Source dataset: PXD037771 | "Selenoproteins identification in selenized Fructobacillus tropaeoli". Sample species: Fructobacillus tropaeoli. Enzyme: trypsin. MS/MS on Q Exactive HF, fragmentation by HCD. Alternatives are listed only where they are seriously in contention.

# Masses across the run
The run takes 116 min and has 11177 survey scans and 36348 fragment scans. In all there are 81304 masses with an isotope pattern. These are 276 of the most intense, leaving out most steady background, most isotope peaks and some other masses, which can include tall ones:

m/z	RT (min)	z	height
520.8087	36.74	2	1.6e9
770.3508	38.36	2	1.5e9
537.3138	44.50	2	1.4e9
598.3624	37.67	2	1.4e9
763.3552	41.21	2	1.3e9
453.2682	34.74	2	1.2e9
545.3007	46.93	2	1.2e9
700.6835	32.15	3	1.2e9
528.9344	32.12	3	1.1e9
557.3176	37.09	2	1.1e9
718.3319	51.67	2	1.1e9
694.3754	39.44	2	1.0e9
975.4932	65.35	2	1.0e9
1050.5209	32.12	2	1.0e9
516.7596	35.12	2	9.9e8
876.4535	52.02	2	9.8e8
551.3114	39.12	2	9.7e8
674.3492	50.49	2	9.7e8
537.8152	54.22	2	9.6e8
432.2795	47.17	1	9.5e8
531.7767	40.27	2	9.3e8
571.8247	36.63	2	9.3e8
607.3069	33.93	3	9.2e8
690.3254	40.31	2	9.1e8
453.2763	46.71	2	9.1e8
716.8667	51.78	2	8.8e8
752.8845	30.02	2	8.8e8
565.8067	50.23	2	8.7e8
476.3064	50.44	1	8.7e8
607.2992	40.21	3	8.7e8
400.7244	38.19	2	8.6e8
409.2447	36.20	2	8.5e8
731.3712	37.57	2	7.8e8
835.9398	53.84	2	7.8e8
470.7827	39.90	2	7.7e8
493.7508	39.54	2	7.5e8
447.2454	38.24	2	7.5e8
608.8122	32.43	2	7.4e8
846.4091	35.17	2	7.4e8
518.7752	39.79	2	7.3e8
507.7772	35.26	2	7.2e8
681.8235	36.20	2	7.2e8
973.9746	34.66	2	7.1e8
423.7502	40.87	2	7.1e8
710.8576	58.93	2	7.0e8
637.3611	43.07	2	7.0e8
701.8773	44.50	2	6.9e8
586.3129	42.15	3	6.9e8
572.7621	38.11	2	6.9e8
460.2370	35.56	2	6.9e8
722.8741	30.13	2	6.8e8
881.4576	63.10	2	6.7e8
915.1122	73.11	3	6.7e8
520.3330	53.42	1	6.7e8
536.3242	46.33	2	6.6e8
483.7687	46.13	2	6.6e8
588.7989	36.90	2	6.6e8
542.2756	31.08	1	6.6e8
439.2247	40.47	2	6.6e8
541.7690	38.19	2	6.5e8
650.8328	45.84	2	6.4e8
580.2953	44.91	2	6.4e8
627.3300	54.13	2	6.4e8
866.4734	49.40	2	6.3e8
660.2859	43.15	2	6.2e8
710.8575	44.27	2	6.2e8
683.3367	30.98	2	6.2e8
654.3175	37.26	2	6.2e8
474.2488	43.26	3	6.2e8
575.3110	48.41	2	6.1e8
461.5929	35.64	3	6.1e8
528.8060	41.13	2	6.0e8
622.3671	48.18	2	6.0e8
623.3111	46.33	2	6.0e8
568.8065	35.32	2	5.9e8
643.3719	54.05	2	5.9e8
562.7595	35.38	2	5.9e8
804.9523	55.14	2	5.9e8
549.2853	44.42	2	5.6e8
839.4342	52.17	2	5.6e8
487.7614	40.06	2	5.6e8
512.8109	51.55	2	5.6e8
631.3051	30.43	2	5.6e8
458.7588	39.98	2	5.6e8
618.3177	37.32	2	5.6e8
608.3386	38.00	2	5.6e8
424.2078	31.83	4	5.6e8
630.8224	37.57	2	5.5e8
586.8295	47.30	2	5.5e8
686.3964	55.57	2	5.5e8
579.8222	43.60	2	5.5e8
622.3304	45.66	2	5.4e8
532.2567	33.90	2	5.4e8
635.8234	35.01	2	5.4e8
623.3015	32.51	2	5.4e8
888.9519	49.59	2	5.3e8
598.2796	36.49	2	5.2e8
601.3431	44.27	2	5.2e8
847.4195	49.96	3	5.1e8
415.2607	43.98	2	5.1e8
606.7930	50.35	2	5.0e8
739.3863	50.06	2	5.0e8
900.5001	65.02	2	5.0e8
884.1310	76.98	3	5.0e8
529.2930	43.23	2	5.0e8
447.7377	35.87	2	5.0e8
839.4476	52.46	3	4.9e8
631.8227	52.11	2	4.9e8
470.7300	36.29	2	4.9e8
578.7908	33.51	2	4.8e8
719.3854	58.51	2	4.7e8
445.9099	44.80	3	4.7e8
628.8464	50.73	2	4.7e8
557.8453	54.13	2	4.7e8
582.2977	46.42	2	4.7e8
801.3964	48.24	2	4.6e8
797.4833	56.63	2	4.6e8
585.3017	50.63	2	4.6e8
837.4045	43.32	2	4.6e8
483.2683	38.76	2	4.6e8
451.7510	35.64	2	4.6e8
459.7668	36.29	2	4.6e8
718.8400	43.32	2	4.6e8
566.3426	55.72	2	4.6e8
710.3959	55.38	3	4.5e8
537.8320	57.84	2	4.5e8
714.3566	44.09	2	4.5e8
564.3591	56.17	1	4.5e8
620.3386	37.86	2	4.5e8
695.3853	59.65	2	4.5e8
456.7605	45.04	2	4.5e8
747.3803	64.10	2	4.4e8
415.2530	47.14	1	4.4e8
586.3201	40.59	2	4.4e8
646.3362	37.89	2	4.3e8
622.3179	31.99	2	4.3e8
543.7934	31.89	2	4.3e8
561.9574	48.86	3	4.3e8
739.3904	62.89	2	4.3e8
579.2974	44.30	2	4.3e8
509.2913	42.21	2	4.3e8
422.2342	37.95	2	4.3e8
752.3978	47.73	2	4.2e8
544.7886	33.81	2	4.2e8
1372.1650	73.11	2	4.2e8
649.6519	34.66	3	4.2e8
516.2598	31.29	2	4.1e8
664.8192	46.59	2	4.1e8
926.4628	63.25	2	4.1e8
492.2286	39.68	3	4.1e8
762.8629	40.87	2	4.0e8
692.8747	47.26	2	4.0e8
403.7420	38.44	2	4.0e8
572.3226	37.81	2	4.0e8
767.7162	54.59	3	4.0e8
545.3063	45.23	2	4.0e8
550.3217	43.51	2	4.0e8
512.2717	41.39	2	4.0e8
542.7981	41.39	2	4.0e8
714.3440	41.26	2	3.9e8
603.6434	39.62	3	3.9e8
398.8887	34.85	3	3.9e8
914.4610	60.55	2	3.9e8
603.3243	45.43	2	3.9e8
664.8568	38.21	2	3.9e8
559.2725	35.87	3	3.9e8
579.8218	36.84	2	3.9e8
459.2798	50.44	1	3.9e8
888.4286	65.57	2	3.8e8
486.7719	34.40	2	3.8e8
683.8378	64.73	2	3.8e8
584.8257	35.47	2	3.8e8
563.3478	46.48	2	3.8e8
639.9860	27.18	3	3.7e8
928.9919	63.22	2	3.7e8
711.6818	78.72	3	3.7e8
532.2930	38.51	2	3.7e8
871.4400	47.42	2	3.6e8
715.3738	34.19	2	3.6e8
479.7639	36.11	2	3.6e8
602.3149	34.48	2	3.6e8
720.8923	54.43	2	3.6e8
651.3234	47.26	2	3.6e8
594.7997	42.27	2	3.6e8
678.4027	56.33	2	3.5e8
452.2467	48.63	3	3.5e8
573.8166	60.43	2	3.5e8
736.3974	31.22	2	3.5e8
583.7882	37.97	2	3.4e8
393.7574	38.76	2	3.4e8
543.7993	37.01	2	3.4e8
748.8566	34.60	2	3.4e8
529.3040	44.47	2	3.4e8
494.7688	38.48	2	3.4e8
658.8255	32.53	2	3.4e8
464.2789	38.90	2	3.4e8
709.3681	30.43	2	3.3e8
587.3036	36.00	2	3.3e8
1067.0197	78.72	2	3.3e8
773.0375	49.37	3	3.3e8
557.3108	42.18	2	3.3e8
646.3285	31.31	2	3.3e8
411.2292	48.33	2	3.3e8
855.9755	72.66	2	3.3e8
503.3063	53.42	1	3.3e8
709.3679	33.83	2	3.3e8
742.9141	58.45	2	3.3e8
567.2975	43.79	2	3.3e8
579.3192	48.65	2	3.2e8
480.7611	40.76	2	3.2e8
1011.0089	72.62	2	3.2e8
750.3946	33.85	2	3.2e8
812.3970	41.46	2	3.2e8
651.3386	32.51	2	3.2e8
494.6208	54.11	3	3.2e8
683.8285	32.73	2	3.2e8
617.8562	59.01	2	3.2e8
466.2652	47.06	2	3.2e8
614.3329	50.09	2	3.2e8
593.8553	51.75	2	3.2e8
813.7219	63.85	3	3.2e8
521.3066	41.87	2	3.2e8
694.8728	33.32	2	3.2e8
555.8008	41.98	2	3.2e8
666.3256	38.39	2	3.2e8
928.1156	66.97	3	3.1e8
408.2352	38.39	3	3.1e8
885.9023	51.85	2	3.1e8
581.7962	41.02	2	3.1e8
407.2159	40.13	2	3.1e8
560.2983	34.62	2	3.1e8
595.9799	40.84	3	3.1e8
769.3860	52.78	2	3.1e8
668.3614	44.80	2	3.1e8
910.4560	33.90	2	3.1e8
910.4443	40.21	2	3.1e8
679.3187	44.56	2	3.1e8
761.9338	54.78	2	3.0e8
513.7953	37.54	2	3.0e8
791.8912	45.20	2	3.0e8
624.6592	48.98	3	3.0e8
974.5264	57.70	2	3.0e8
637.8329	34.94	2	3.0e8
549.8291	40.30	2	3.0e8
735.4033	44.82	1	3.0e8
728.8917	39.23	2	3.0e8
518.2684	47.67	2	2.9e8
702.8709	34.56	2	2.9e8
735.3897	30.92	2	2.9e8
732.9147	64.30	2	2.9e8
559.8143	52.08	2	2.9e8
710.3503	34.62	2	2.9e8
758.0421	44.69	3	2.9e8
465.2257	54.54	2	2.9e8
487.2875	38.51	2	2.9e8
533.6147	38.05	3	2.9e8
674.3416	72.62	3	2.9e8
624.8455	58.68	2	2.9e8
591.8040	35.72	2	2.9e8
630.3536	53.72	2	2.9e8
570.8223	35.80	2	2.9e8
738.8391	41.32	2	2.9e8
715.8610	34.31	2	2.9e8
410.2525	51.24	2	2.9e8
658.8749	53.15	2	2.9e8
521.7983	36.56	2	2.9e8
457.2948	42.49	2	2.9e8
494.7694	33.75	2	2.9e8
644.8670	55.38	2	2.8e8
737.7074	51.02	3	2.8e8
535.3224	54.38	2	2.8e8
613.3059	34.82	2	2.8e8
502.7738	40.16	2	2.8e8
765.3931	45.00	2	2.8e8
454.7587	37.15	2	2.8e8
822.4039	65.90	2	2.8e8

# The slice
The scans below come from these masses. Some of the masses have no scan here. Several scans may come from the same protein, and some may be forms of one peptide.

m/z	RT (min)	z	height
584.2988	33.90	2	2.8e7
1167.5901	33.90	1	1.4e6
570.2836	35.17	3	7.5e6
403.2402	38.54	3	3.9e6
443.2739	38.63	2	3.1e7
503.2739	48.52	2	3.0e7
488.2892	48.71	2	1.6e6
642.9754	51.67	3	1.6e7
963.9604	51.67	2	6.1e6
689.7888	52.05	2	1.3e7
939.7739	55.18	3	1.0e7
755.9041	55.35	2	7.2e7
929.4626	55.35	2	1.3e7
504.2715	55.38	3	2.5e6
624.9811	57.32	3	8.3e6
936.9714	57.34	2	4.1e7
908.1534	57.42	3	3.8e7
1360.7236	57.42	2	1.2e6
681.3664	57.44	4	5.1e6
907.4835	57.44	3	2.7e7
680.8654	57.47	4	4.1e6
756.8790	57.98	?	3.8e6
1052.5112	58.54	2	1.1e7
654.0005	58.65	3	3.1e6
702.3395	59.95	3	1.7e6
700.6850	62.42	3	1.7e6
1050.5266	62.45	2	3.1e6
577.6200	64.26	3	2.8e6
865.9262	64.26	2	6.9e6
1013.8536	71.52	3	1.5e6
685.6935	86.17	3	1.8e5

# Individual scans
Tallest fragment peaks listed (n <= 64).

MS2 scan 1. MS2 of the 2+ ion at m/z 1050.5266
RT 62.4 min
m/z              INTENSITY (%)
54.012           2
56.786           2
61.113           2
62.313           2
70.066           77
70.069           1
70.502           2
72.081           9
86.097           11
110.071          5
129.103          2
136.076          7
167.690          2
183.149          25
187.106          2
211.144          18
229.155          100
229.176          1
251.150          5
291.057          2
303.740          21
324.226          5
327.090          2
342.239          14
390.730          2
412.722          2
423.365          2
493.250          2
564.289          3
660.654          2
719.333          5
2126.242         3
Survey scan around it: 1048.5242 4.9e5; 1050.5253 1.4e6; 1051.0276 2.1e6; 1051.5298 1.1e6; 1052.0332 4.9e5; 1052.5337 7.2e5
Matched peaks:
P immonium 70.066
V immonium 72.081
L/I immonium 86.097
H immonium 110.071
Y immonium 136.076
internal SV 187.106
y2-H2O 211.144
y2 229.155
b2 251.150
y3-H2O 324.226
y3 342.239
b5 493.250
b6 564.289
Proposed peptides:
- HLGGQAYYESVDNNPILPL | 0.90
Source protein: Deoxyadenosine/deoxycytidine kinase (Dck) (FTRO_0080260, A0A3F3H149)

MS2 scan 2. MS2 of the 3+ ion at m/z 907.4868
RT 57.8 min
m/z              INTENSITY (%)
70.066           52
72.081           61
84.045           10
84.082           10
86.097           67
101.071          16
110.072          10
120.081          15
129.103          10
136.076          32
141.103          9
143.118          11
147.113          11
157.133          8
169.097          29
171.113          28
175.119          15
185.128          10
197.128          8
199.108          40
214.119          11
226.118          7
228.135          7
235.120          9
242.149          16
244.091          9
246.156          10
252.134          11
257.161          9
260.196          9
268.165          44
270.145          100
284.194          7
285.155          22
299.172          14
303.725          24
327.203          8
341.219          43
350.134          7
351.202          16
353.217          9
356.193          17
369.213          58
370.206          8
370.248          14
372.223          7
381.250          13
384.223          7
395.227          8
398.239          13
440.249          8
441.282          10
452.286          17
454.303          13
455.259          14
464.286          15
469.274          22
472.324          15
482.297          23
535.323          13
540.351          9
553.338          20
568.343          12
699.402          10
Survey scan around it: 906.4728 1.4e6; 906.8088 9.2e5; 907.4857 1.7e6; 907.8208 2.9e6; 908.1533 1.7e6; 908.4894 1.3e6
Matched peaks:
P immonium 70.066
V immonium 72.081
Q-NH3 immonium 84.045
L/I immonium 86.097
Q immonium 101.071
H immonium 110.072
Y immonium 136.076
internal PA-CO 141.103
internal LA-CO 157.133
internal PA 169.097
a2 171.113
y1 175.119
internal LA 185.128
internal VP 197.128
b2 199.108
internal QV 228.135
internal PH 235.120
a3 242.149
internal DQ 244.091
y2 246.156
b3-H2O 252.134
internal PAV 268.165
b3 270.145
internal QVV 327.203
a4 341.219
b4-H2O 351.202
b4 369.213
internal PAVL 381.250
internal PAVLA 452.286
a5 454.303
b5-H2O 464.286
y4 472.324
b5 482.297
b6-H2O 535.323
b6 553.338
Proposed peptides:
- TPAVLAYAGSADQVVPHQQSIDLIAR | 0.90
Source protein: Acetyl esterase/lipase (Aes) (R53137_KAKDMLNK_00998, A0ABN9YVU1)

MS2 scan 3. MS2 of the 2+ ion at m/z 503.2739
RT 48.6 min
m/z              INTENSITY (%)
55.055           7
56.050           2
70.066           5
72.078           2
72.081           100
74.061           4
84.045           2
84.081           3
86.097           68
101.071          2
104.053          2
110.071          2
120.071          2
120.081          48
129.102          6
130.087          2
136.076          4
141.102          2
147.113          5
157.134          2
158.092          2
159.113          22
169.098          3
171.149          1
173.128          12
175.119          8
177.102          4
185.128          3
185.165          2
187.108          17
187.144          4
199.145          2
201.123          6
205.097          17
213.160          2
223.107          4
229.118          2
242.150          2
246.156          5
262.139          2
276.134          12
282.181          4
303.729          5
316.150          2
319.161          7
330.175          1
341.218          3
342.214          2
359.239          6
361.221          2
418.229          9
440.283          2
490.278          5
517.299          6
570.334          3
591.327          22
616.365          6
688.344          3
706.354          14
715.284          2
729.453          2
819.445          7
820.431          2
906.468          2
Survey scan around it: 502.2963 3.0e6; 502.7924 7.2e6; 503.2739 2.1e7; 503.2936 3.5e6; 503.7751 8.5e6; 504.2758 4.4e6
Matched peaks:
V immonium 72.081
T immonium 74.061
L/I immonium 86.097
M immonium 104.053
internal LA-CO 157.134
y1-NH3 158.092
a2 159.113
b2-H2O 169.098
internal SL-CO 173.128
y1 175.119
internal LA 185.128
b2 187.108
internal SL 201.123
internal LD 229.118
y2 246.156
b3-H2O 282.181
internal SLD 316.150
y3-NH3 342.214
y3 359.239
y4 490.278
y5 591.327
y6-H2O 688.344
y6 706.354
y7 819.445
y8 906.468
Proposed peptides:
- VSLDTMLAR | 0.99
Source protein: Deoxyadenosine/deoxycytidine kinase (Dck) (FTRO_0080260, A0A3F3H149)
Likely interfering peptide: FGALVVVGDK (2+), giving y1 147.113, b2 205.097, y2 262.139, b3 276.134, y3 319.161, y4 418.229, y5 517.299, y6 616.365, y7 729.453

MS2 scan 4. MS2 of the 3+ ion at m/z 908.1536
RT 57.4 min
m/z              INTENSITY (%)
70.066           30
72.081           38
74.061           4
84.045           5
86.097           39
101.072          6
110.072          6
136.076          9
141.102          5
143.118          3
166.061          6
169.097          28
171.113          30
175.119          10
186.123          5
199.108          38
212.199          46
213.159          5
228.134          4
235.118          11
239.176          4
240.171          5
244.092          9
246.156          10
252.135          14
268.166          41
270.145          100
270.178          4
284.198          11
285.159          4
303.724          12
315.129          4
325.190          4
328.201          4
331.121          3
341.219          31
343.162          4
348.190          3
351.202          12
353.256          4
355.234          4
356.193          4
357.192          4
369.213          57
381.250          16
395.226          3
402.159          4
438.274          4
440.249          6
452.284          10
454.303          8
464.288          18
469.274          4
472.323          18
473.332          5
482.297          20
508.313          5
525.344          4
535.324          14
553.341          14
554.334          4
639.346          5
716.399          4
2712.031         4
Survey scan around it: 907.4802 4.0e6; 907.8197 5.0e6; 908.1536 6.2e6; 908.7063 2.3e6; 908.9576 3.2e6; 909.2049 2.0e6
Matched peaks:
P immonium 70.066
V immonium 72.081
a1 74.061
Q-NH3 immonium 84.045
L/I immonium 86.097
Q immonium 101.072
H immonium 110.072
Y immonium 136.076
internal PA-CO 141.102
internal PA 169.097
a2 171.113
y1 175.119
b2 199.108
internal VL 213.159
internal QV 228.134
internal PH 235.118
internal DQ 244.092
y2 246.156
b3-H2O 252.135
internal PAV 268.166
b3 270.145
internal AVL 284.198
internal ADQ 315.129
a4 341.219
internal DQV 343.162
internal LAY 348.190
b4-H2O 351.202
internal AVLA 355.234
b4 369.213
internal PAVL 381.250
internal SADQ 402.159
internal PAVLA 452.284
a5 454.303
b5-H2O 464.288
y4 472.323
b5 482.297
b6-H2O 535.324
y11 2+ 639.346
b7 716.399
Proposed peptides:
- TPAVLAYAGSADQVVPHQQSIDLIAR isolated at M+2 | 0.90
Source protein: Acetyl esterase/lipase (Aes) (R53137_KAKDMLNK_00998, A0ABN9YVU1)

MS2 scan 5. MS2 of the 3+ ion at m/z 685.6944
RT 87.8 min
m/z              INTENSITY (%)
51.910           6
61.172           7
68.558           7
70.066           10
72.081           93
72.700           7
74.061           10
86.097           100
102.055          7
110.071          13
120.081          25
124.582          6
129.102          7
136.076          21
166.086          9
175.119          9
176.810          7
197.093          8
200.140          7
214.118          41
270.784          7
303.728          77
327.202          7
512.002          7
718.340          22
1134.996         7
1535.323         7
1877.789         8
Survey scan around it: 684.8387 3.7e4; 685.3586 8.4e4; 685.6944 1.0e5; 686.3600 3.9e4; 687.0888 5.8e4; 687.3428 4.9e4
Matched peaks: none
Proposed peptides: unknown

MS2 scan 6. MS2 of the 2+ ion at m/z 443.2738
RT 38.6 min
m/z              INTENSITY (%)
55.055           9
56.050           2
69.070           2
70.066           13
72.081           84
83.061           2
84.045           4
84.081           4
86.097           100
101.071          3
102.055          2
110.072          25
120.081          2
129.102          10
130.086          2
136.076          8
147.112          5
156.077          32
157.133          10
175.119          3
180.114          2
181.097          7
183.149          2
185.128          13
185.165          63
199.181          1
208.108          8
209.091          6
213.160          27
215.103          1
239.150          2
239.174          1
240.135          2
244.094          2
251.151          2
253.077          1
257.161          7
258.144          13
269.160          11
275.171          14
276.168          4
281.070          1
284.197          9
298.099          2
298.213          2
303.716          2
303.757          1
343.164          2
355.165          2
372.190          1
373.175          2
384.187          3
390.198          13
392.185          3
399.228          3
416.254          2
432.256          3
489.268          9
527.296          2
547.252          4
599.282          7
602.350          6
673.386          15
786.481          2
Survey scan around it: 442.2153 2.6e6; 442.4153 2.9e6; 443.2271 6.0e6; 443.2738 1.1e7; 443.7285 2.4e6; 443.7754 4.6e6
Matched peaks:
V immonium 72.081
Q-NH3 immonium 84.045
K-NH3 immonium 84.081
L/I immonium 86.097
Q immonium 101.071
y1-H2O 129.102
y1-NH3 130.086
y1 147.112
internal LA-CO 157.133
internal LA 185.128
a2 185.165
b2 213.160
internal VD 215.103
internal DQ 244.094
y2-H2O 257.161
y2-NH3 258.144
y2 275.171
b3 284.197
internal LAL 298.213
internal VDQ 343.164
y3-H2O 372.190
y3-NH3 373.175
y3 390.198
y4 489.268
y5 602.350
y6 673.386
Proposed peptides:
- VLALVDQK | 0.99
Source protein: Deoxyadenosine/deoxycytidine kinase (Dck) (FTRO_0080260, A0A3F3H149)

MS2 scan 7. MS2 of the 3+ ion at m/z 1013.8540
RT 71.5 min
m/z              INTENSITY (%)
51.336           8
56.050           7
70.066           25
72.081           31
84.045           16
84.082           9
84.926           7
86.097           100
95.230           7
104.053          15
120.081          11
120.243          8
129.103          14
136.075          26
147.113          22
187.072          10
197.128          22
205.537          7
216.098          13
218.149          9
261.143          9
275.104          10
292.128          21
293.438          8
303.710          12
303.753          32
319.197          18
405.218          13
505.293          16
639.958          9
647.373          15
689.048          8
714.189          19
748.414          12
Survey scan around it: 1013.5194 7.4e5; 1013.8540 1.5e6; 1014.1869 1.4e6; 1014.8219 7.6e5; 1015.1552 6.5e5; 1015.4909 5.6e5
Matched peaks:
V immonium 72.081
E-H2O immonium 84.045
K-NH3 immonium 84.082
L/I immonium 86.097
M immonium 104.053
y1-H2O 129.103
Y immonium 136.075
y1 147.113
internal GE 187.072
internal SGA 216.098
y2 218.149
b2-NH3 275.104
b2 292.128
y3 319.197
b3 405.218
y5 505.293
y7 647.373
y8 748.414
Proposed peptides:
- YQLEANSVDLIGESSGAQLAMLTAASVTAK isolated at M+1 | 0.90
Source protein: Acetyl esterase/lipase (Aes) (R53137_KAKDMLNK_00998, A0ABN9YVU1)

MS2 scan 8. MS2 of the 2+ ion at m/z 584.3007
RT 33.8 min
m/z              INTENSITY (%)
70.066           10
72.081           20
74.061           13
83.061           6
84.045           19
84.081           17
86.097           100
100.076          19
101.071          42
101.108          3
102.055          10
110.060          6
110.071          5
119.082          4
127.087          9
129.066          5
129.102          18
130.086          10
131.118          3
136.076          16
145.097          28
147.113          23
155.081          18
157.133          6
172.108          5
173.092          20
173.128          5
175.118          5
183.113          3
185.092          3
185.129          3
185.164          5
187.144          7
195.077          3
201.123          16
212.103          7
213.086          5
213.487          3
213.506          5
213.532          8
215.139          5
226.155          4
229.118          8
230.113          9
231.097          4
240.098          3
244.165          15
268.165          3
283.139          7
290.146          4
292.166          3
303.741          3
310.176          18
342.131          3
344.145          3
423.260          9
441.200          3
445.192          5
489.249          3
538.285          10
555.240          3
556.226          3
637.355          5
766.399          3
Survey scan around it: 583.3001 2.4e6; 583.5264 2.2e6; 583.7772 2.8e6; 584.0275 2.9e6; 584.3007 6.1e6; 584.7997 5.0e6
Matched peaks:
V immonium 72.081
T immonium 74.061
E-H2O immonium 84.045
K-NH3 immonium 84.081
L/I immonium 86.097
Q immonium 101.071
K immonium 101.108
E immonium 102.055
y1-H2O 129.102
y1-NH3 130.086
Y immonium 136.076
a2 145.097
y1 147.113
b2-H2O 155.081
b2 173.092
internal EV-CO 201.123
internal TQ-H2O 212.103
internal TE-H2O 213.086
internal EV 229.118
internal TQ 230.113
internal TE 231.097
b3-H2O 283.139
y2-H2O 292.166
y2 310.176
internal EVD 344.145
y3 423.260
internal TEVD 445.192
y8-H2O 2+ 489.249
y4 538.285
y5 637.355
y6 766.399
Proposed peptides:
- ATQTEVDIYK | 0.99
Source protein: Deoxyadenosine/deoxycytidine kinase (Dck) (FTRO_0080260, A0A3F3H149)

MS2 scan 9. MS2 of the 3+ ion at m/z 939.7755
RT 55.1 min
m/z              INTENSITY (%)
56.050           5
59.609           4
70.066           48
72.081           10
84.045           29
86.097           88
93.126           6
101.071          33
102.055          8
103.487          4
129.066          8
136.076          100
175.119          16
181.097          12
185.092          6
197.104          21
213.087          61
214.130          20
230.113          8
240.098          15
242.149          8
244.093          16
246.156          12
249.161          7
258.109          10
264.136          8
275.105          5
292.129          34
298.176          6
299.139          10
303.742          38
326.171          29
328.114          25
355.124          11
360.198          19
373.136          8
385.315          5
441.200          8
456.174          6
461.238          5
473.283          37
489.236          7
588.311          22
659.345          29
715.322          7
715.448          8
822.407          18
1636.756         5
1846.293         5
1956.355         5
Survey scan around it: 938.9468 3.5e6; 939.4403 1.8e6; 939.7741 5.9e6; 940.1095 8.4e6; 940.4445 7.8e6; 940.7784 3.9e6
Matched peaks:
P immonium 70.066
E-H2O immonium 84.045
L/I immonium 86.097
Q immonium 101.071
E immonium 102.055
Y immonium 136.076
y1 175.119
internal DP-CO 185.092
b2-NH3 197.104
internal DP 213.087
b2 214.130
internal EQ-CO 230.113
internal EQ-H2O 240.098
internal QI 242.149
internal QD 244.093
y2 246.156
internal EQ 258.109
internal YQ-CO 264.136
internal YQ 292.129
internal PDL 326.171
internal DPD 328.114
internal EQD-H2O 355.124
y3 360.198
internal EQD 373.136
internal DPDL 441.200
internal QDPD 456.174
y4 473.283
internal PDLY 489.236
y5 588.311
y6 659.345
y7 822.407
Proposed peptides:
- GRPYEQIEQDPDLYQYYADLNAR | 0.90
Source protein: Deoxyadenosine/deoxycytidine kinase (Dck) (FTRO_0080260, A0A3F3H149)

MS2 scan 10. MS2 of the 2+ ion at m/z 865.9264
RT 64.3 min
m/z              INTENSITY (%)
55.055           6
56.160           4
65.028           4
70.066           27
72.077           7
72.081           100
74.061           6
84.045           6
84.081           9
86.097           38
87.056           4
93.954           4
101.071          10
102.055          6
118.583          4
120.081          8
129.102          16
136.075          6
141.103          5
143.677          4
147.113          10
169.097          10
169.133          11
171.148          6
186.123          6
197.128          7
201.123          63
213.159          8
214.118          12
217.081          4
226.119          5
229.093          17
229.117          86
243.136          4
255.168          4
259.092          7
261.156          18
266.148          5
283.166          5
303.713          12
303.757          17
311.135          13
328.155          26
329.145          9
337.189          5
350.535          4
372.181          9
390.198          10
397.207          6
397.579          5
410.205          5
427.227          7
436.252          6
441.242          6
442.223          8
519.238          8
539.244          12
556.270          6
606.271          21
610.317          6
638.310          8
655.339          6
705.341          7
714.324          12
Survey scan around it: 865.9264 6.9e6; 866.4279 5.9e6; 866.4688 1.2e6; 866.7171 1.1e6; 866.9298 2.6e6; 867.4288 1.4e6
Matched peaks:
V immonium 72.081
E-H2O immonium 84.045
K-NH3 immonium 84.081
L/I immonium 86.097
N immonium 87.056
E immonium 102.055
y1-H2O 129.102
y1 147.113
internal VN-CO 186.123
a2 201.123
internal LV 213.159
internal VN 214.118
internal SE 217.081
internal NN 229.093
b2 229.117
internal EE 259.092
y2 261.156
y3-H2O 372.181
y3 390.198
internal VNNV 427.227
internal LVNN 441.242
b4 442.223
y4 519.238
b5-NH3 539.244
b5 556.270
y5 606.271
b6-NH3 638.310
b6 655.339
y6 705.341
Proposed peptides:
- DLVNNVLEEVSEENK | 0.99
Source protein: Deoxyadenosine/deoxycytidine kinase (Dck) (FTRO_0080260, A0A3F3H149)

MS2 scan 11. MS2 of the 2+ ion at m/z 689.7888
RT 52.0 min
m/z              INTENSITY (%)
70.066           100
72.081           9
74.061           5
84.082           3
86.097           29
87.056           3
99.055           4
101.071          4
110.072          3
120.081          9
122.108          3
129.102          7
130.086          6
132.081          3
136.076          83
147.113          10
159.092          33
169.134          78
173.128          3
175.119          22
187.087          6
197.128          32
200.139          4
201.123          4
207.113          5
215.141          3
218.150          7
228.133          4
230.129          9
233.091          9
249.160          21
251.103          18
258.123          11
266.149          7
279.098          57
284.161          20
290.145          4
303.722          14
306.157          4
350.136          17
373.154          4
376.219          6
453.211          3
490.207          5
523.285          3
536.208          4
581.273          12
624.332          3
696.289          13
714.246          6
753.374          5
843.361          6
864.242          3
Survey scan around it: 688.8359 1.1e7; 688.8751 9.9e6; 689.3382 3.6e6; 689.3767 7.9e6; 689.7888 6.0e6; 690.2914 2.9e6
Matched peaks:
Q immonium 101.071
F immonium 120.081
Y immonium 136.076
W immonium 159.092
y1 175.119
a2 251.103
b2 279.098
y2 290.145
b3 350.136
internal DAW 373.154
y3 453.211
b4 536.208
y4 581.273
y5 696.289
y6 843.361
Proposed peptides:
- YDAWFDQYDR | 0.99
Source protein: Deoxyadenosine/deoxycytidine kinase (Dck) (FTRO_0080260, A0A3F3H149)

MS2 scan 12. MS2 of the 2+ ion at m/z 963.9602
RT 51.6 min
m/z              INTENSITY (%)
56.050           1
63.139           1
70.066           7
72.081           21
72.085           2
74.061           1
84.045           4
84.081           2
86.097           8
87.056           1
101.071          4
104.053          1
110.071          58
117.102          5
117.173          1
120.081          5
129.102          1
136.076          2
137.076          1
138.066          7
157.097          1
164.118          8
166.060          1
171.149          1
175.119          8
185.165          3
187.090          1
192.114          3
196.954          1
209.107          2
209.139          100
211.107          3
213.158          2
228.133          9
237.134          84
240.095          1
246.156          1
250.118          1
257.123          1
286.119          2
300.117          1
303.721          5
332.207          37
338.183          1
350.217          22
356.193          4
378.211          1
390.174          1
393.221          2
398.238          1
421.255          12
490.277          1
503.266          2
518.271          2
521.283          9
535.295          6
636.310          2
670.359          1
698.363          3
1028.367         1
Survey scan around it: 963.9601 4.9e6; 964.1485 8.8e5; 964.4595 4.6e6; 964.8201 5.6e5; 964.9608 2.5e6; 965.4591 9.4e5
Matched peaks:
P immonium 70.066
V immonium 72.081
E-H2O immonium 84.045
L/I immonium 86.097
N immonium 87.056
Q immonium 101.071
H immonium 110.071
F immonium 120.081
Y immonium 136.076
y1 175.119
internal VI-CO 185.165
a2 209.139
internal VI 213.158
b2 237.134
y2 246.156
b3-H2O 332.207
b3 350.217
y3 393.221
internal VIAN 398.238
b4 421.255
b5-NH3 518.271
y4 521.283
b5 535.295
y5 636.310
b6 698.363
Proposed peptides:
- HVIANYGPYEFDQFAR | 0.99
Source protein: Acetyl esterase/lipase (Aes) (R53137_KAKDMLNK_00998, A0ABN9YVU1)

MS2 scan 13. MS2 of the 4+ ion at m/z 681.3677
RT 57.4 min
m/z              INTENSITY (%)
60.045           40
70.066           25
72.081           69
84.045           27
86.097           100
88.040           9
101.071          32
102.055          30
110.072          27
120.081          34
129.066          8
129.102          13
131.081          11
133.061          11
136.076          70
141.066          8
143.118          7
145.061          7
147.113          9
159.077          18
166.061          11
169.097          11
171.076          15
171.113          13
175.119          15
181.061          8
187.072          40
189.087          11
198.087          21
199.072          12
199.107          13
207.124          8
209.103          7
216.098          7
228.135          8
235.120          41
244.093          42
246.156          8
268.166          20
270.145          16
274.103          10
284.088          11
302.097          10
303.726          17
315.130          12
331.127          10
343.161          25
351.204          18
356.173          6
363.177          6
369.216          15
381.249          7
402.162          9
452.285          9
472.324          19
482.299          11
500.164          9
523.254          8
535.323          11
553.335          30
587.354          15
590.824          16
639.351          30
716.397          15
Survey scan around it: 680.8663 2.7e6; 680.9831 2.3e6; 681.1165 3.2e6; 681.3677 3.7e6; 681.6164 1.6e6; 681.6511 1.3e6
Matched peaks:
S immonium 60.045
P immonium 70.066
V immonium 72.081
Q-NH3 immonium 84.045
L/I immonium 86.097
D immonium 88.040
Q immonium 101.071
H immonium 110.072
internal AG 129.066
internal SA-CO 131.081
Y immonium 136.076
internal SA-H2O 141.066
internal GS 145.061
internal SA 159.077
internal PA 169.097
a2 171.113
y1 175.119
internal AD 187.072
internal QS-H2O 198.087
b2 199.107
internal PH-CO 207.124
internal QS 216.098
internal QV 228.135
internal PH 235.120
internal DQ 244.093
y2 246.156
internal PAV 268.166
b3 270.145
internal SAD 274.103
internal ADQ 315.130
internal GSAD 331.127
internal DQV 343.161
b4-H2O 351.204
internal PHQ 363.177
b4 369.216
internal PAVL 381.249
internal SADQ 402.162
internal PAVLA 452.285
y4 472.324
b5 482.299
b6-H2O 535.323
b6 553.335
y5 587.354
y10 2+ 590.824
y11 2+ 639.351
b7 716.397
Proposed peptides:
- TPAVLAYAGSADQVVPHQQSIDLIAR isolated at M+2 | 0.90
Source protein: Acetyl esterase/lipase (Aes) (R53137_KAKDMLNK_00998, A0ABN9YVU1)

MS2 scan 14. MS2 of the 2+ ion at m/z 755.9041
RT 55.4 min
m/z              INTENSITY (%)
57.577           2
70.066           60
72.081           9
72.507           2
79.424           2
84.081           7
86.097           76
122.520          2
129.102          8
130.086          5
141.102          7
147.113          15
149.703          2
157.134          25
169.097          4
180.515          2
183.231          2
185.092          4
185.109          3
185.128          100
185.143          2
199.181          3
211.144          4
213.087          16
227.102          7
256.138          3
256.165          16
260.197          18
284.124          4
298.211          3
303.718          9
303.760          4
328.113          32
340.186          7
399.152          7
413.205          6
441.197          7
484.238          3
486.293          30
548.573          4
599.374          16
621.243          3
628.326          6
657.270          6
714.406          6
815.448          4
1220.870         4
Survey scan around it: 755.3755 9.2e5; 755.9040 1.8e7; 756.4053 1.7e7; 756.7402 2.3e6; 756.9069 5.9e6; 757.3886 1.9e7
Matched peaks:
P immonium 70.066
K-NH3 immonium 84.081
L/I immonium 86.097
y1-H2O 129.102
y1-NH3 130.086
internal AP-CO 141.102
y1 147.113
a2 157.134
internal AP 169.097
internal PD-CO 185.092
b2 185.128
internal LP 211.144
internal PD 213.087
internal PE 227.102
b3 256.165
y2 260.197
internal APD 284.124
internal PDD 328.113
internal LPE 340.186
internal APDD 399.152
internal PDDL 441.197
y4 486.293
y5 599.374
y11 2+ 628.326
internal PDDLTD 657.270
y6 714.406
y7 815.448
Proposed peptides:
- IAAPDDLTDLPEIK | 0.99
Source protein: Acetyl esterase/lipase (Aes) (R53137_KAKDMLNK_00998, A0ABN9YVU1)

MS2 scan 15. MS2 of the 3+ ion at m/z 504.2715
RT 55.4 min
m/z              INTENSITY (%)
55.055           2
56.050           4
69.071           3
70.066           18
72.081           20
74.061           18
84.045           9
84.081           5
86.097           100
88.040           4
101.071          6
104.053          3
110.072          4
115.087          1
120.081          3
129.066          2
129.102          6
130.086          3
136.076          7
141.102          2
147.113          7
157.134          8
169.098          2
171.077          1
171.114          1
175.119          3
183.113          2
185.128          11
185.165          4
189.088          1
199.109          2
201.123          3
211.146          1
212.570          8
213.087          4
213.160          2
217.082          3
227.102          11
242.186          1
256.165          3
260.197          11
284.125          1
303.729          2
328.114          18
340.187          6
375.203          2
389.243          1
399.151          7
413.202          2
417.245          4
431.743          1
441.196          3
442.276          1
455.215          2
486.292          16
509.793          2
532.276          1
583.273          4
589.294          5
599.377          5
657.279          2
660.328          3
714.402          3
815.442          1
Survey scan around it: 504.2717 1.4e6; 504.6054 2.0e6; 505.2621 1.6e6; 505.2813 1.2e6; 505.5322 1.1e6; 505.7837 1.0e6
The same neutral mass as scan 14, in a different charge state and at about the same time. The peaks in common include scan 14's b2, b3, y1, y2, y4, y5, y6 and y7.
Matched peaks:
P immonium 70.066
y1 2+ 74.061
E-H2O immonium 84.045
K-NH3 immonium 84.081
L/I immonium 86.097
D immonium 88.040
y1-H2O 129.102
y1-NH3 130.086
internal AP-CO 141.102
y1 147.113
a2 157.134
internal AP 169.098
b2 185.128
internal TD-CO 189.088
internal PE-CO 199.109
internal LP 211.146
internal PD 213.087
internal TD 217.082
internal PE 227.102
y2-H2O 242.186
b3 256.165
y2 260.197
internal APD 284.125
internal PDD 328.114
internal LPE 340.187
y3 389.243
internal APDD 399.151
internal PDDL 441.196
internal DLPE 455.215
y4 486.292
b6 583.273
y5 599.377
y6 714.402
y7 815.442
Proposed peptides:
- IAAPDDLTDLPEIK | 0.99
Source protein: Acetyl esterase/lipase (Aes) (R53137_KAKDMLNK_00998, A0ABN9YVU1)

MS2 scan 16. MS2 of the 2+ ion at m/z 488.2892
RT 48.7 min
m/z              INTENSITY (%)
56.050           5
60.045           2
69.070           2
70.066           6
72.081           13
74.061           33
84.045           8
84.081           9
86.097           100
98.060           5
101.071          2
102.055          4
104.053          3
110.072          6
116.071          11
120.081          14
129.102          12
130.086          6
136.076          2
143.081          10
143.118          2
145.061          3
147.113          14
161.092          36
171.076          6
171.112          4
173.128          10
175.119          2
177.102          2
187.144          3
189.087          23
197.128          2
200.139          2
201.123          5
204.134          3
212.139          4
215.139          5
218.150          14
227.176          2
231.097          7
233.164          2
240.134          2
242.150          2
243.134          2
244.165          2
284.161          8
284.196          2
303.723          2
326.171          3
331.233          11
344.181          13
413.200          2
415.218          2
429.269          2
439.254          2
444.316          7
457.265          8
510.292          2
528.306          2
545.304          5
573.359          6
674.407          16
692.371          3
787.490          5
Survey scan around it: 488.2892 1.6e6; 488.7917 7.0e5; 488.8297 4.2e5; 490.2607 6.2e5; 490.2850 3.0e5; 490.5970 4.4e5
Matched peaks:
S immonium 60.045
a1 74.061
E-H2O immonium 84.045
K-NH3 immonium 84.081
L/I immonium 86.097
E immonium 102.055
y1-H2O 129.102
y1-NH3 130.086
y1 147.113
a2 161.092
b2-H2O 171.076
internal LT-CO 187.144
b2 189.087
internal LT-H2O 197.128
y2-H2O 200.139
y2-NH3 201.123
internal LT 215.139
y2 218.150
internal IL 227.176
internal TE 231.097
internal EI 243.134
b3-H2O 284.161
internal LTE-H2O 326.171
y3 331.233
internal LTE 344.181
y4 444.316
internal LTEI 457.265
y5 573.359
y6 674.407
y7 787.490
Proposed peptides:
- TSLTEILAK | 0.99
Source protein: Deoxyadenosine/deoxycytidine kinase (Dck) (FTRO_0080260, A0A3F3H149)

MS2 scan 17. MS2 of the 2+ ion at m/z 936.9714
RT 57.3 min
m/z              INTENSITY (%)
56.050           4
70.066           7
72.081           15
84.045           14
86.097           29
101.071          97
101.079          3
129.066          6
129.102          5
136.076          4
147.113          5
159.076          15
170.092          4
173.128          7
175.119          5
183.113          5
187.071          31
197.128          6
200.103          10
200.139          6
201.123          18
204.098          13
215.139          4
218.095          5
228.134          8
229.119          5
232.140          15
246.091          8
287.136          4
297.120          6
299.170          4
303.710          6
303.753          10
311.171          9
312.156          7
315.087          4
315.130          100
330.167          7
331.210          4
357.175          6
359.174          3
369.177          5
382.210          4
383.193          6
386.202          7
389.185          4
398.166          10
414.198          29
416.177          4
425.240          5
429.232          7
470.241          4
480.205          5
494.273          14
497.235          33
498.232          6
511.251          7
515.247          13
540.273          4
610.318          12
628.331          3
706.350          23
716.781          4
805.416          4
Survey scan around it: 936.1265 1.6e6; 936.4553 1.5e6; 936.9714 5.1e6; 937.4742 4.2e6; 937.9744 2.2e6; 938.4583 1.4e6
Matched peaks:
P immonium 70.066
V immonium 72.081
E-H2O immonium 84.045
L/I immonium 86.097
Q immonium 101.071
Y immonium 136.076
a2 159.076
internal VT-CO 173.128
y1 175.119
internal VT-H2O 183.113
b2 187.071
internal PV 197.128
internal AQ 200.103
internal QV-CO 200.139
internal VT 201.123
internal TI 215.139
internal QV 228.134
internal ID 229.119
y2 232.140
a3 287.136
b3-H2O 297.120
internal AQV 299.170
internal DPV 312.156
b3 315.130
internal TID 330.167
y3 331.210
a4 386.202
b4 414.198
internal IDPV 425.240
internal VTID 429.232
y4 494.273
b5-H2O 497.235
b5 515.247
b6-H2O 610.318
b6 628.331
y6 706.350
y7 805.416
Proposed peptides:
- DAQVTIDPVEVPDYVGR | 0.99
Source protein: Acetyl esterase/lipase (Aes) (R53137_KAKDMLNK_00998, A0ABN9YVU1)

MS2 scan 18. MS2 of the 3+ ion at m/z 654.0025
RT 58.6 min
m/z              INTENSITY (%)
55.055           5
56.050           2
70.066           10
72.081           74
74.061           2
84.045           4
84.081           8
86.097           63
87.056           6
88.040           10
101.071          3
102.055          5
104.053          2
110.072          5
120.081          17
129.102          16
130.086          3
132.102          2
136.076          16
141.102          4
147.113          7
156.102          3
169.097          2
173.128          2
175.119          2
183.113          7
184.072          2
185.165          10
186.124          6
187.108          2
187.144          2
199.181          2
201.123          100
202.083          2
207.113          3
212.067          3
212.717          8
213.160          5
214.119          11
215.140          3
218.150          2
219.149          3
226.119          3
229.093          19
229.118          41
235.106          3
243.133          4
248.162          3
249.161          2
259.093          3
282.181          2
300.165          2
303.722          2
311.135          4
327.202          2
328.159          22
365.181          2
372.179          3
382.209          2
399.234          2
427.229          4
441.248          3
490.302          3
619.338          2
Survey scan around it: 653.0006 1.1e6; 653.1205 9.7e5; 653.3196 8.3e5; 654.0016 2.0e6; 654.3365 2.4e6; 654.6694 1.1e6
Against scan 10, this peptide measures about 229.15 Da heavier. The peaks in common include scan 10's b2 and y1. Moved by the same mass: scan 10's y2 to 490.302 (y4 here), y3 to 619.338 (y5 here).
Matched peaks:
V immonium 72.081
y1 2+ 74.061
E-H2O immonium 84.045
K-NH3 immonium 84.081
L/I immonium 86.097
N immonium 87.056
a1 88.040
E immonium 102.055
y1-H2O 129.102
y1-NH3 130.086
y1 147.113
internal VS-H2O 169.097
internal LV-CO 185.165
internal VN-CO 186.124
internal VS 187.108
a2 201.123
internal LV 213.160
internal VN 214.119
internal LE-CO 215.140
internal NN 229.093
b2 229.118
internal LE 243.133
y2 248.162
internal EE 259.093
internal LVN 327.202
internal LEE 372.179
internal VNNV 427.229
internal LVNN 441.248
y4 490.302
y5 619.338
Proposed peptides:
- DLVNNVLEEVSEENKTK | 0.90
Source protein: Deoxyadenosine/deoxycytidine kinase (Dck) (FTRO_0080260, A0A3F3H149)

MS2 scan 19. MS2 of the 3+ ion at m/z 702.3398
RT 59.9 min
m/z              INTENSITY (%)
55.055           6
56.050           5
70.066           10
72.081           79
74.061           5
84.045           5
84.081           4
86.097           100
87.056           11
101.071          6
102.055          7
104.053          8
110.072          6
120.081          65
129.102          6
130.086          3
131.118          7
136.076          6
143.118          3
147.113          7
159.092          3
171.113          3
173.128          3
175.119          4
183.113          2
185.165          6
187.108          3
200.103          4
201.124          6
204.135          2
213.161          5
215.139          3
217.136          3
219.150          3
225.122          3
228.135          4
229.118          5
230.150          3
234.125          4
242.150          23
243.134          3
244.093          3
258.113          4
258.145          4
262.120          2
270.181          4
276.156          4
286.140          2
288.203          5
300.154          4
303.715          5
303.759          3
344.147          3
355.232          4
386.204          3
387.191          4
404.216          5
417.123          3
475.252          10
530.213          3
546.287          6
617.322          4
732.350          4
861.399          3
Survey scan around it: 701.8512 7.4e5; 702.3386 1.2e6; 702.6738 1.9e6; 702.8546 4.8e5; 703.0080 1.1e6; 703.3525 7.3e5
Matched peaks:
V immonium 72.081
y1 2+ 74.061
E-H2O immonium 84.045
K-NH3 immonium 84.081
L/I immonium 86.097
N immonium 87.056
Q immonium 101.071
E immonium 102.055
F immonium 120.081
y1-H2O 129.102
y1-NH3 130.086
y1 147.113
internal AQ 200.103
internal IN[+0.9840]-CO 201.124
internal EL-CO 215.139
b2-NH3 225.122
internal LN 228.135
internal IN[+0.9840] 229.118
internal NF-CO 234.125
b2 242.150
internal EL 243.134
y2-H2O 258.145
internal NF 262.120
y2 276.156
internal IN[+0.9840]G 286.140
internal VED 344.147
b3 355.232
y3-H2O 386.204
y3-NH3 387.191
y3 404.216
internal N[+0.9840]GDE 417.123
y4 475.252
y5 546.287
y6 617.322
y7 732.350
y8 861.399
Proposed peptides:
- LQIN[+0.9840]GDELNFVEDAAAQEK | 0.70
- LQINGDELN[+0.9840]FVEDAAAQEK | 0.20
Source protein: Deoxyadenosine/deoxycytidine kinase (Dck) (FTRO_0080260, A0A3F3H149)

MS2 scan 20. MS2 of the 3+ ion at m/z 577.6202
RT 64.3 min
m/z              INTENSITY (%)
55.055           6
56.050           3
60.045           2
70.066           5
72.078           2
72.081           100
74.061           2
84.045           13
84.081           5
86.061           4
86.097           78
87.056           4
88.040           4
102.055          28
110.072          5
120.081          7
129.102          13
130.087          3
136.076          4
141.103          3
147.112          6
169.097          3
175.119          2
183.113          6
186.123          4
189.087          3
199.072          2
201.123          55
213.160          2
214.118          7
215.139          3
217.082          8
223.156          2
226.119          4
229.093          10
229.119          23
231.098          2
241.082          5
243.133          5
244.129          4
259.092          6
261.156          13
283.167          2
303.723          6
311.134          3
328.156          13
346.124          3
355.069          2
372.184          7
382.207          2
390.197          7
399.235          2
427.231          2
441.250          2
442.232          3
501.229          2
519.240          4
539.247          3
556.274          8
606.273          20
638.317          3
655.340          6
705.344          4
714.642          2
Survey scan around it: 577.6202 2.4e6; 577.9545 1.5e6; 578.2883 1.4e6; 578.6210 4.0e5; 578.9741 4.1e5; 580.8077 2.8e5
The same neutral mass as scan 10, at another charge and at about the same time. The peaks in common include that scan's b5, b6, y1, y2, y3, y4, y5 and y6.
Matched peaks:
S immonium 60.045
V immonium 72.081
y1 2+ 74.061
E-H2O immonium 84.045
K-NH3 immonium 84.081
L/I immonium 86.097
N immonium 87.056
a1 88.040
E immonium 102.055
y1-H2O 129.102
y1-NH3 130.087
y1 147.112
internal VN-CO 186.123
internal SE-CO 189.087
internal SE-H2O 199.072
a2 201.123
internal LV 213.160
internal VN 214.118
internal LE-CO 215.139
internal SE 217.082
internal NN 229.093
b2 229.119
internal EE-CO 231.098
internal EE-H2O 241.082
internal LE 243.133
y2-NH3 244.129
internal EE 259.092
y2 261.156
internal SEE 346.124
y3-H2O 372.184
y3 390.197
internal VNNV 427.231
b4 442.232
y4-H2O 501.229
y4 519.240
b5-NH3 539.247
b5 556.274
y5 606.273
b6-NH3 638.317
b6 655.340
y6 705.344
Proposed peptides:
- DLVNNVLEEVSEENK | 0.99
Source protein: Deoxyadenosine/deoxycytidine kinase (Dck) (FTRO_0080260, A0A3F3H149)

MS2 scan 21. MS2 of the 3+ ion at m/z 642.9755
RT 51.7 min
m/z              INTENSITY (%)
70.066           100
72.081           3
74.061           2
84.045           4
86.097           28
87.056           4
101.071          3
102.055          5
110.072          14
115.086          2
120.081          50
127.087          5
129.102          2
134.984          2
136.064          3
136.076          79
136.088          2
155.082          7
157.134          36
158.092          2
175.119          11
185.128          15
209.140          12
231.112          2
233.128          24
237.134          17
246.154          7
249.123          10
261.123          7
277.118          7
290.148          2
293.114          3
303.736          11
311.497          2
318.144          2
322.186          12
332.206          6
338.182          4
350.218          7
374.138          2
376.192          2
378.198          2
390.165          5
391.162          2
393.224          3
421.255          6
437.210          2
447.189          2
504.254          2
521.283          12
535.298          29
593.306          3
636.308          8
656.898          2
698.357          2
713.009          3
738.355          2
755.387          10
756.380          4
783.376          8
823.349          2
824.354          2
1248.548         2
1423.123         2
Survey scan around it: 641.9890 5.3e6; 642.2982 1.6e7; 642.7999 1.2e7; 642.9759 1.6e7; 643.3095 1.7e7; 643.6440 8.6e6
Same neutral mass as scan 12, in a different charge state and at about the same time. Recurring here: scan 12's b4, b5, b6, y1, y2, y3, y4 and y5.
Matched peaks:
P immonium 70.066
V immonium 72.081
E-H2O immonium 84.045
L/I immonium 86.097
N immonium 87.056
Q immonium 101.071
E immonium 102.055
H immonium 110.072
F immonium 120.081
internal GP-CO 127.087
Y immonium 136.076
internal GP 155.082
internal IA-CO 157.134
y1-NH3 158.092
y1 175.119
internal IA 185.128
a2 209.140
internal PY-CO 233.128
b2 237.134
y2 246.154
internal EF-CO 249.123
internal PY 261.123
internal EF 277.118
internal YE 293.114
internal YGP 318.144
b3-H2O 332.206
b3 350.218
y3-NH3 376.192
b7 2+ 378.198
internal PYE 390.165
internal FDQ 391.162
y3 393.224
b4 421.255
internal GPYE 447.189
y4-NH3 504.254
y4 521.283
b5 535.298
y5 636.308
b6 698.357
b7-NH3 738.355
b7 755.387
y6 783.376
Proposed peptides:
- HVIANYGPYEFDQFAR | 0.99
Source protein: Acetyl esterase/lipase (Aes) (R53137_KAKDMLNK_00998, A0ABN9YVU1)

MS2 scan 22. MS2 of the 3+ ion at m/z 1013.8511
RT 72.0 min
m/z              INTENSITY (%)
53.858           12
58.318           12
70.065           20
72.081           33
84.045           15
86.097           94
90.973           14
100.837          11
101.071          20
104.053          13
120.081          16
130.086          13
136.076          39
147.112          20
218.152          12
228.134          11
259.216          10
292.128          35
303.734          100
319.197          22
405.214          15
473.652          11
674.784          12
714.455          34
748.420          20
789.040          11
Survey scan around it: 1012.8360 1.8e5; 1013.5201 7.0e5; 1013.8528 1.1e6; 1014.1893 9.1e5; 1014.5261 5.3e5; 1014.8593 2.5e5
Matched peaks:
V immonium 72.081
E-H2O immonium 84.045
L/I immonium 86.097
Q immonium 101.071
M immonium 104.053
y1-NH3 130.086
Y immonium 136.076
y1 147.112
y2 218.152
b2 292.128
y3 319.197
b3 405.214
y8 748.420
Proposed peptides:
- YQLEANSVDLIGESSGAQLAMLTAASVTAK isolated at M+1 | 0.60
Source protein: Acetyl esterase/lipase (Aes) (R53137_KAKDMLNK_00998, A0ABN9YVU1), if the peptide is right

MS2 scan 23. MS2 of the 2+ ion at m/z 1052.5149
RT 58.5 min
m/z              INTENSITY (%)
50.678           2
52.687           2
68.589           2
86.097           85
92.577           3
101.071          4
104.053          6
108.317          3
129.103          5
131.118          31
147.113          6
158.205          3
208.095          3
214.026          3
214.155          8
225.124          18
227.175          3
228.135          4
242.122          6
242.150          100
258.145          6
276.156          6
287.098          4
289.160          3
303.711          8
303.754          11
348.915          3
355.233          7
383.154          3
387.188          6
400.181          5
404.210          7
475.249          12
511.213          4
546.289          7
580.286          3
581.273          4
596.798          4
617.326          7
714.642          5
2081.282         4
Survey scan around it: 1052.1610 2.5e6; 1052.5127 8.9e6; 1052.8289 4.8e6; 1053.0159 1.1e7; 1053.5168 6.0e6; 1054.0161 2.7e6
Matched peaks:
L/I immonium 86.097
Q immonium 101.071
y1-H2O 129.103
y1 147.113
a2 214.155
b2-NH3 225.124
internal IN 228.135
b2 242.150
y2-H2O 258.145
y2 276.156
internal NGD 287.098
b3 355.233
y3-NH3 387.188
internal INGD 400.181
y3 404.210
y4 475.249
y5 546.289
y6 617.326
Proposed peptides:
- LQINGDELNFVEDAAAQEK | 0.90
Source protein: Deoxyadenosine/deoxycytidine kinase (Dck) (FTRO_0080260, A0A3F3H149)

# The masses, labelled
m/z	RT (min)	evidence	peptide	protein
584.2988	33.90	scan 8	ATQTEVDIYK	Deoxyadenosine/deoxycytidine kinase (Dck) (A0A3F3H149)
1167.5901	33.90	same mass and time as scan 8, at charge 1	ATQTEVDIYK	Deoxyadenosine/deoxycytidine kinase (Dck) (A0A3F3H149)
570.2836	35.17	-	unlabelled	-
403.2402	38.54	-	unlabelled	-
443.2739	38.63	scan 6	VLALVDQK	Deoxyadenosine/deoxycytidine kinase (Dck) (A0A3F3H149)
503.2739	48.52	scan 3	VSLDTMLAR	Deoxyadenosine/deoxycytidine kinase (Dck) (A0A3F3H149)
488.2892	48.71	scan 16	TSLTEILAK	Deoxyadenosine/deoxycytidine kinase (Dck) (A0A3F3H149)
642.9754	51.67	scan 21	HVIANYGPYEFDQFAR	Acetyl esterase/lipase (Aes) (A0ABN9YVU1)
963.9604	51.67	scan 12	HVIANYGPYEFDQFAR	Acetyl esterase/lipase (Aes) (A0ABN9YVU1)
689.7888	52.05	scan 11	YDAWFDQYDR	Deoxyadenosine/deoxycytidine kinase (Dck) (A0A3F3H149)
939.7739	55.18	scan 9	GRPYEQIEQDPDLYQYYADLNAR	Deoxyadenosine/deoxycytidine kinase (Dck) (A0A3F3H149)
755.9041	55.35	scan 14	IAAPDDLTDLPEIK	Acetyl esterase/lipase (Aes) (A0ABN9YVU1)
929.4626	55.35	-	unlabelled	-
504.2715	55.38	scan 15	IAAPDDLTDLPEIK	Acetyl esterase/lipase (Aes) (A0ABN9YVU1)
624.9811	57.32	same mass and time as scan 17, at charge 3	DAQVTIDPVEVPDYVGR	Acetyl esterase/lipase (Aes) (A0ABN9YVU1)
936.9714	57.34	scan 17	DAQVTIDPVEVPDYVGR	Acetyl esterase/lipase (Aes) (A0ABN9YVU1)
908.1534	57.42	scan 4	TPAVLAYAGSADQVVPHQQSIDLIAR isolated at M+2	Acetyl esterase/lipase (Aes) (A0ABN9YVU1)
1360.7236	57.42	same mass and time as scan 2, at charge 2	TPAVLAYAGSADQVVPHQQSIDLIAR	Acetyl esterase/lipase (Aes) (A0ABN9YVU1)
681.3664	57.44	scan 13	TPAVLAYAGSADQVVPHQQSIDLIAR isolated at M+2	Acetyl esterase/lipase (Aes) (A0ABN9YVU1)
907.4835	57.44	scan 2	TPAVLAYAGSADQVVPHQQSIDLIAR	Acetyl esterase/lipase (Aes) (A0ABN9YVU1)
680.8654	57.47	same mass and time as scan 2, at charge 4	TPAVLAYAGSADQVVPHQQSIDLIAR	Acetyl esterase/lipase (Aes) (A0ABN9YVU1)
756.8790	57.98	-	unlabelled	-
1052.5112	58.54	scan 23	LQINGDELNFVEDAAAQEK	Deoxyadenosine/deoxycytidine kinase (Dck) (A0A3F3H149)
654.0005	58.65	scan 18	DLVNNVLEEVSEENKTK	Deoxyadenosine/deoxycytidine kinase (Dck) (A0A3F3H149)
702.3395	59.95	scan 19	LQIN[+0.9840]GDELNFVEDAAAQEK (uncertain)	Deoxyadenosine/deoxycytidine kinase (Dck) (A0A3F3H149)
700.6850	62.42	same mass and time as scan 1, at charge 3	HLGGQAYYESVDNNPILPL	Deoxyadenosine/deoxycytidine kinase (Dck) (A0A3F3H149)
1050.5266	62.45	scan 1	HLGGQAYYESVDNNPILPL	Deoxyadenosine/deoxycytidine kinase (Dck) (A0A3F3H149)
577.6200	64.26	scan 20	DLVNNVLEEVSEENK	Deoxyadenosine/deoxycytidine kinase (Dck) (A0A3F3H149)
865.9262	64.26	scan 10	DLVNNVLEEVSEENK	Deoxyadenosine/deoxycytidine kinase (Dck) (A0A3F3H149)
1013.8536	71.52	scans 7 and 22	YQLEANSVDLIGESSGAQLAMLTAASVTAK isolated at M+1	Acetyl esterase/lipase (Aes) (A0ABN9YVU1)
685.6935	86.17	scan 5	unlabelled	-

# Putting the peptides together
- Scans 1, 3, 6, 8, 9, 10, 11, 16, 18, 19, 20 and 23: 10 peptides of Deoxyadenosine/deoxycytidine kinase (Dck) (FTRO_0080260, A0A3F3H149). These scans cover residues 13-40, 95-121, 131-139, 144-176 and 180-206 of its 215 residues.
- Scans 2, 4, 7, 12, 13, 14, 15, 17 and 21: 5 peptides of Acetyl esterase/lipase (Aes) (R53137_KAKDMLNK_00998, A0ABN9YVU1). These scans cover residues 5-21, 117-146, 152-181 and 231-256 of its 297 residues. Scan 22 may belong here too.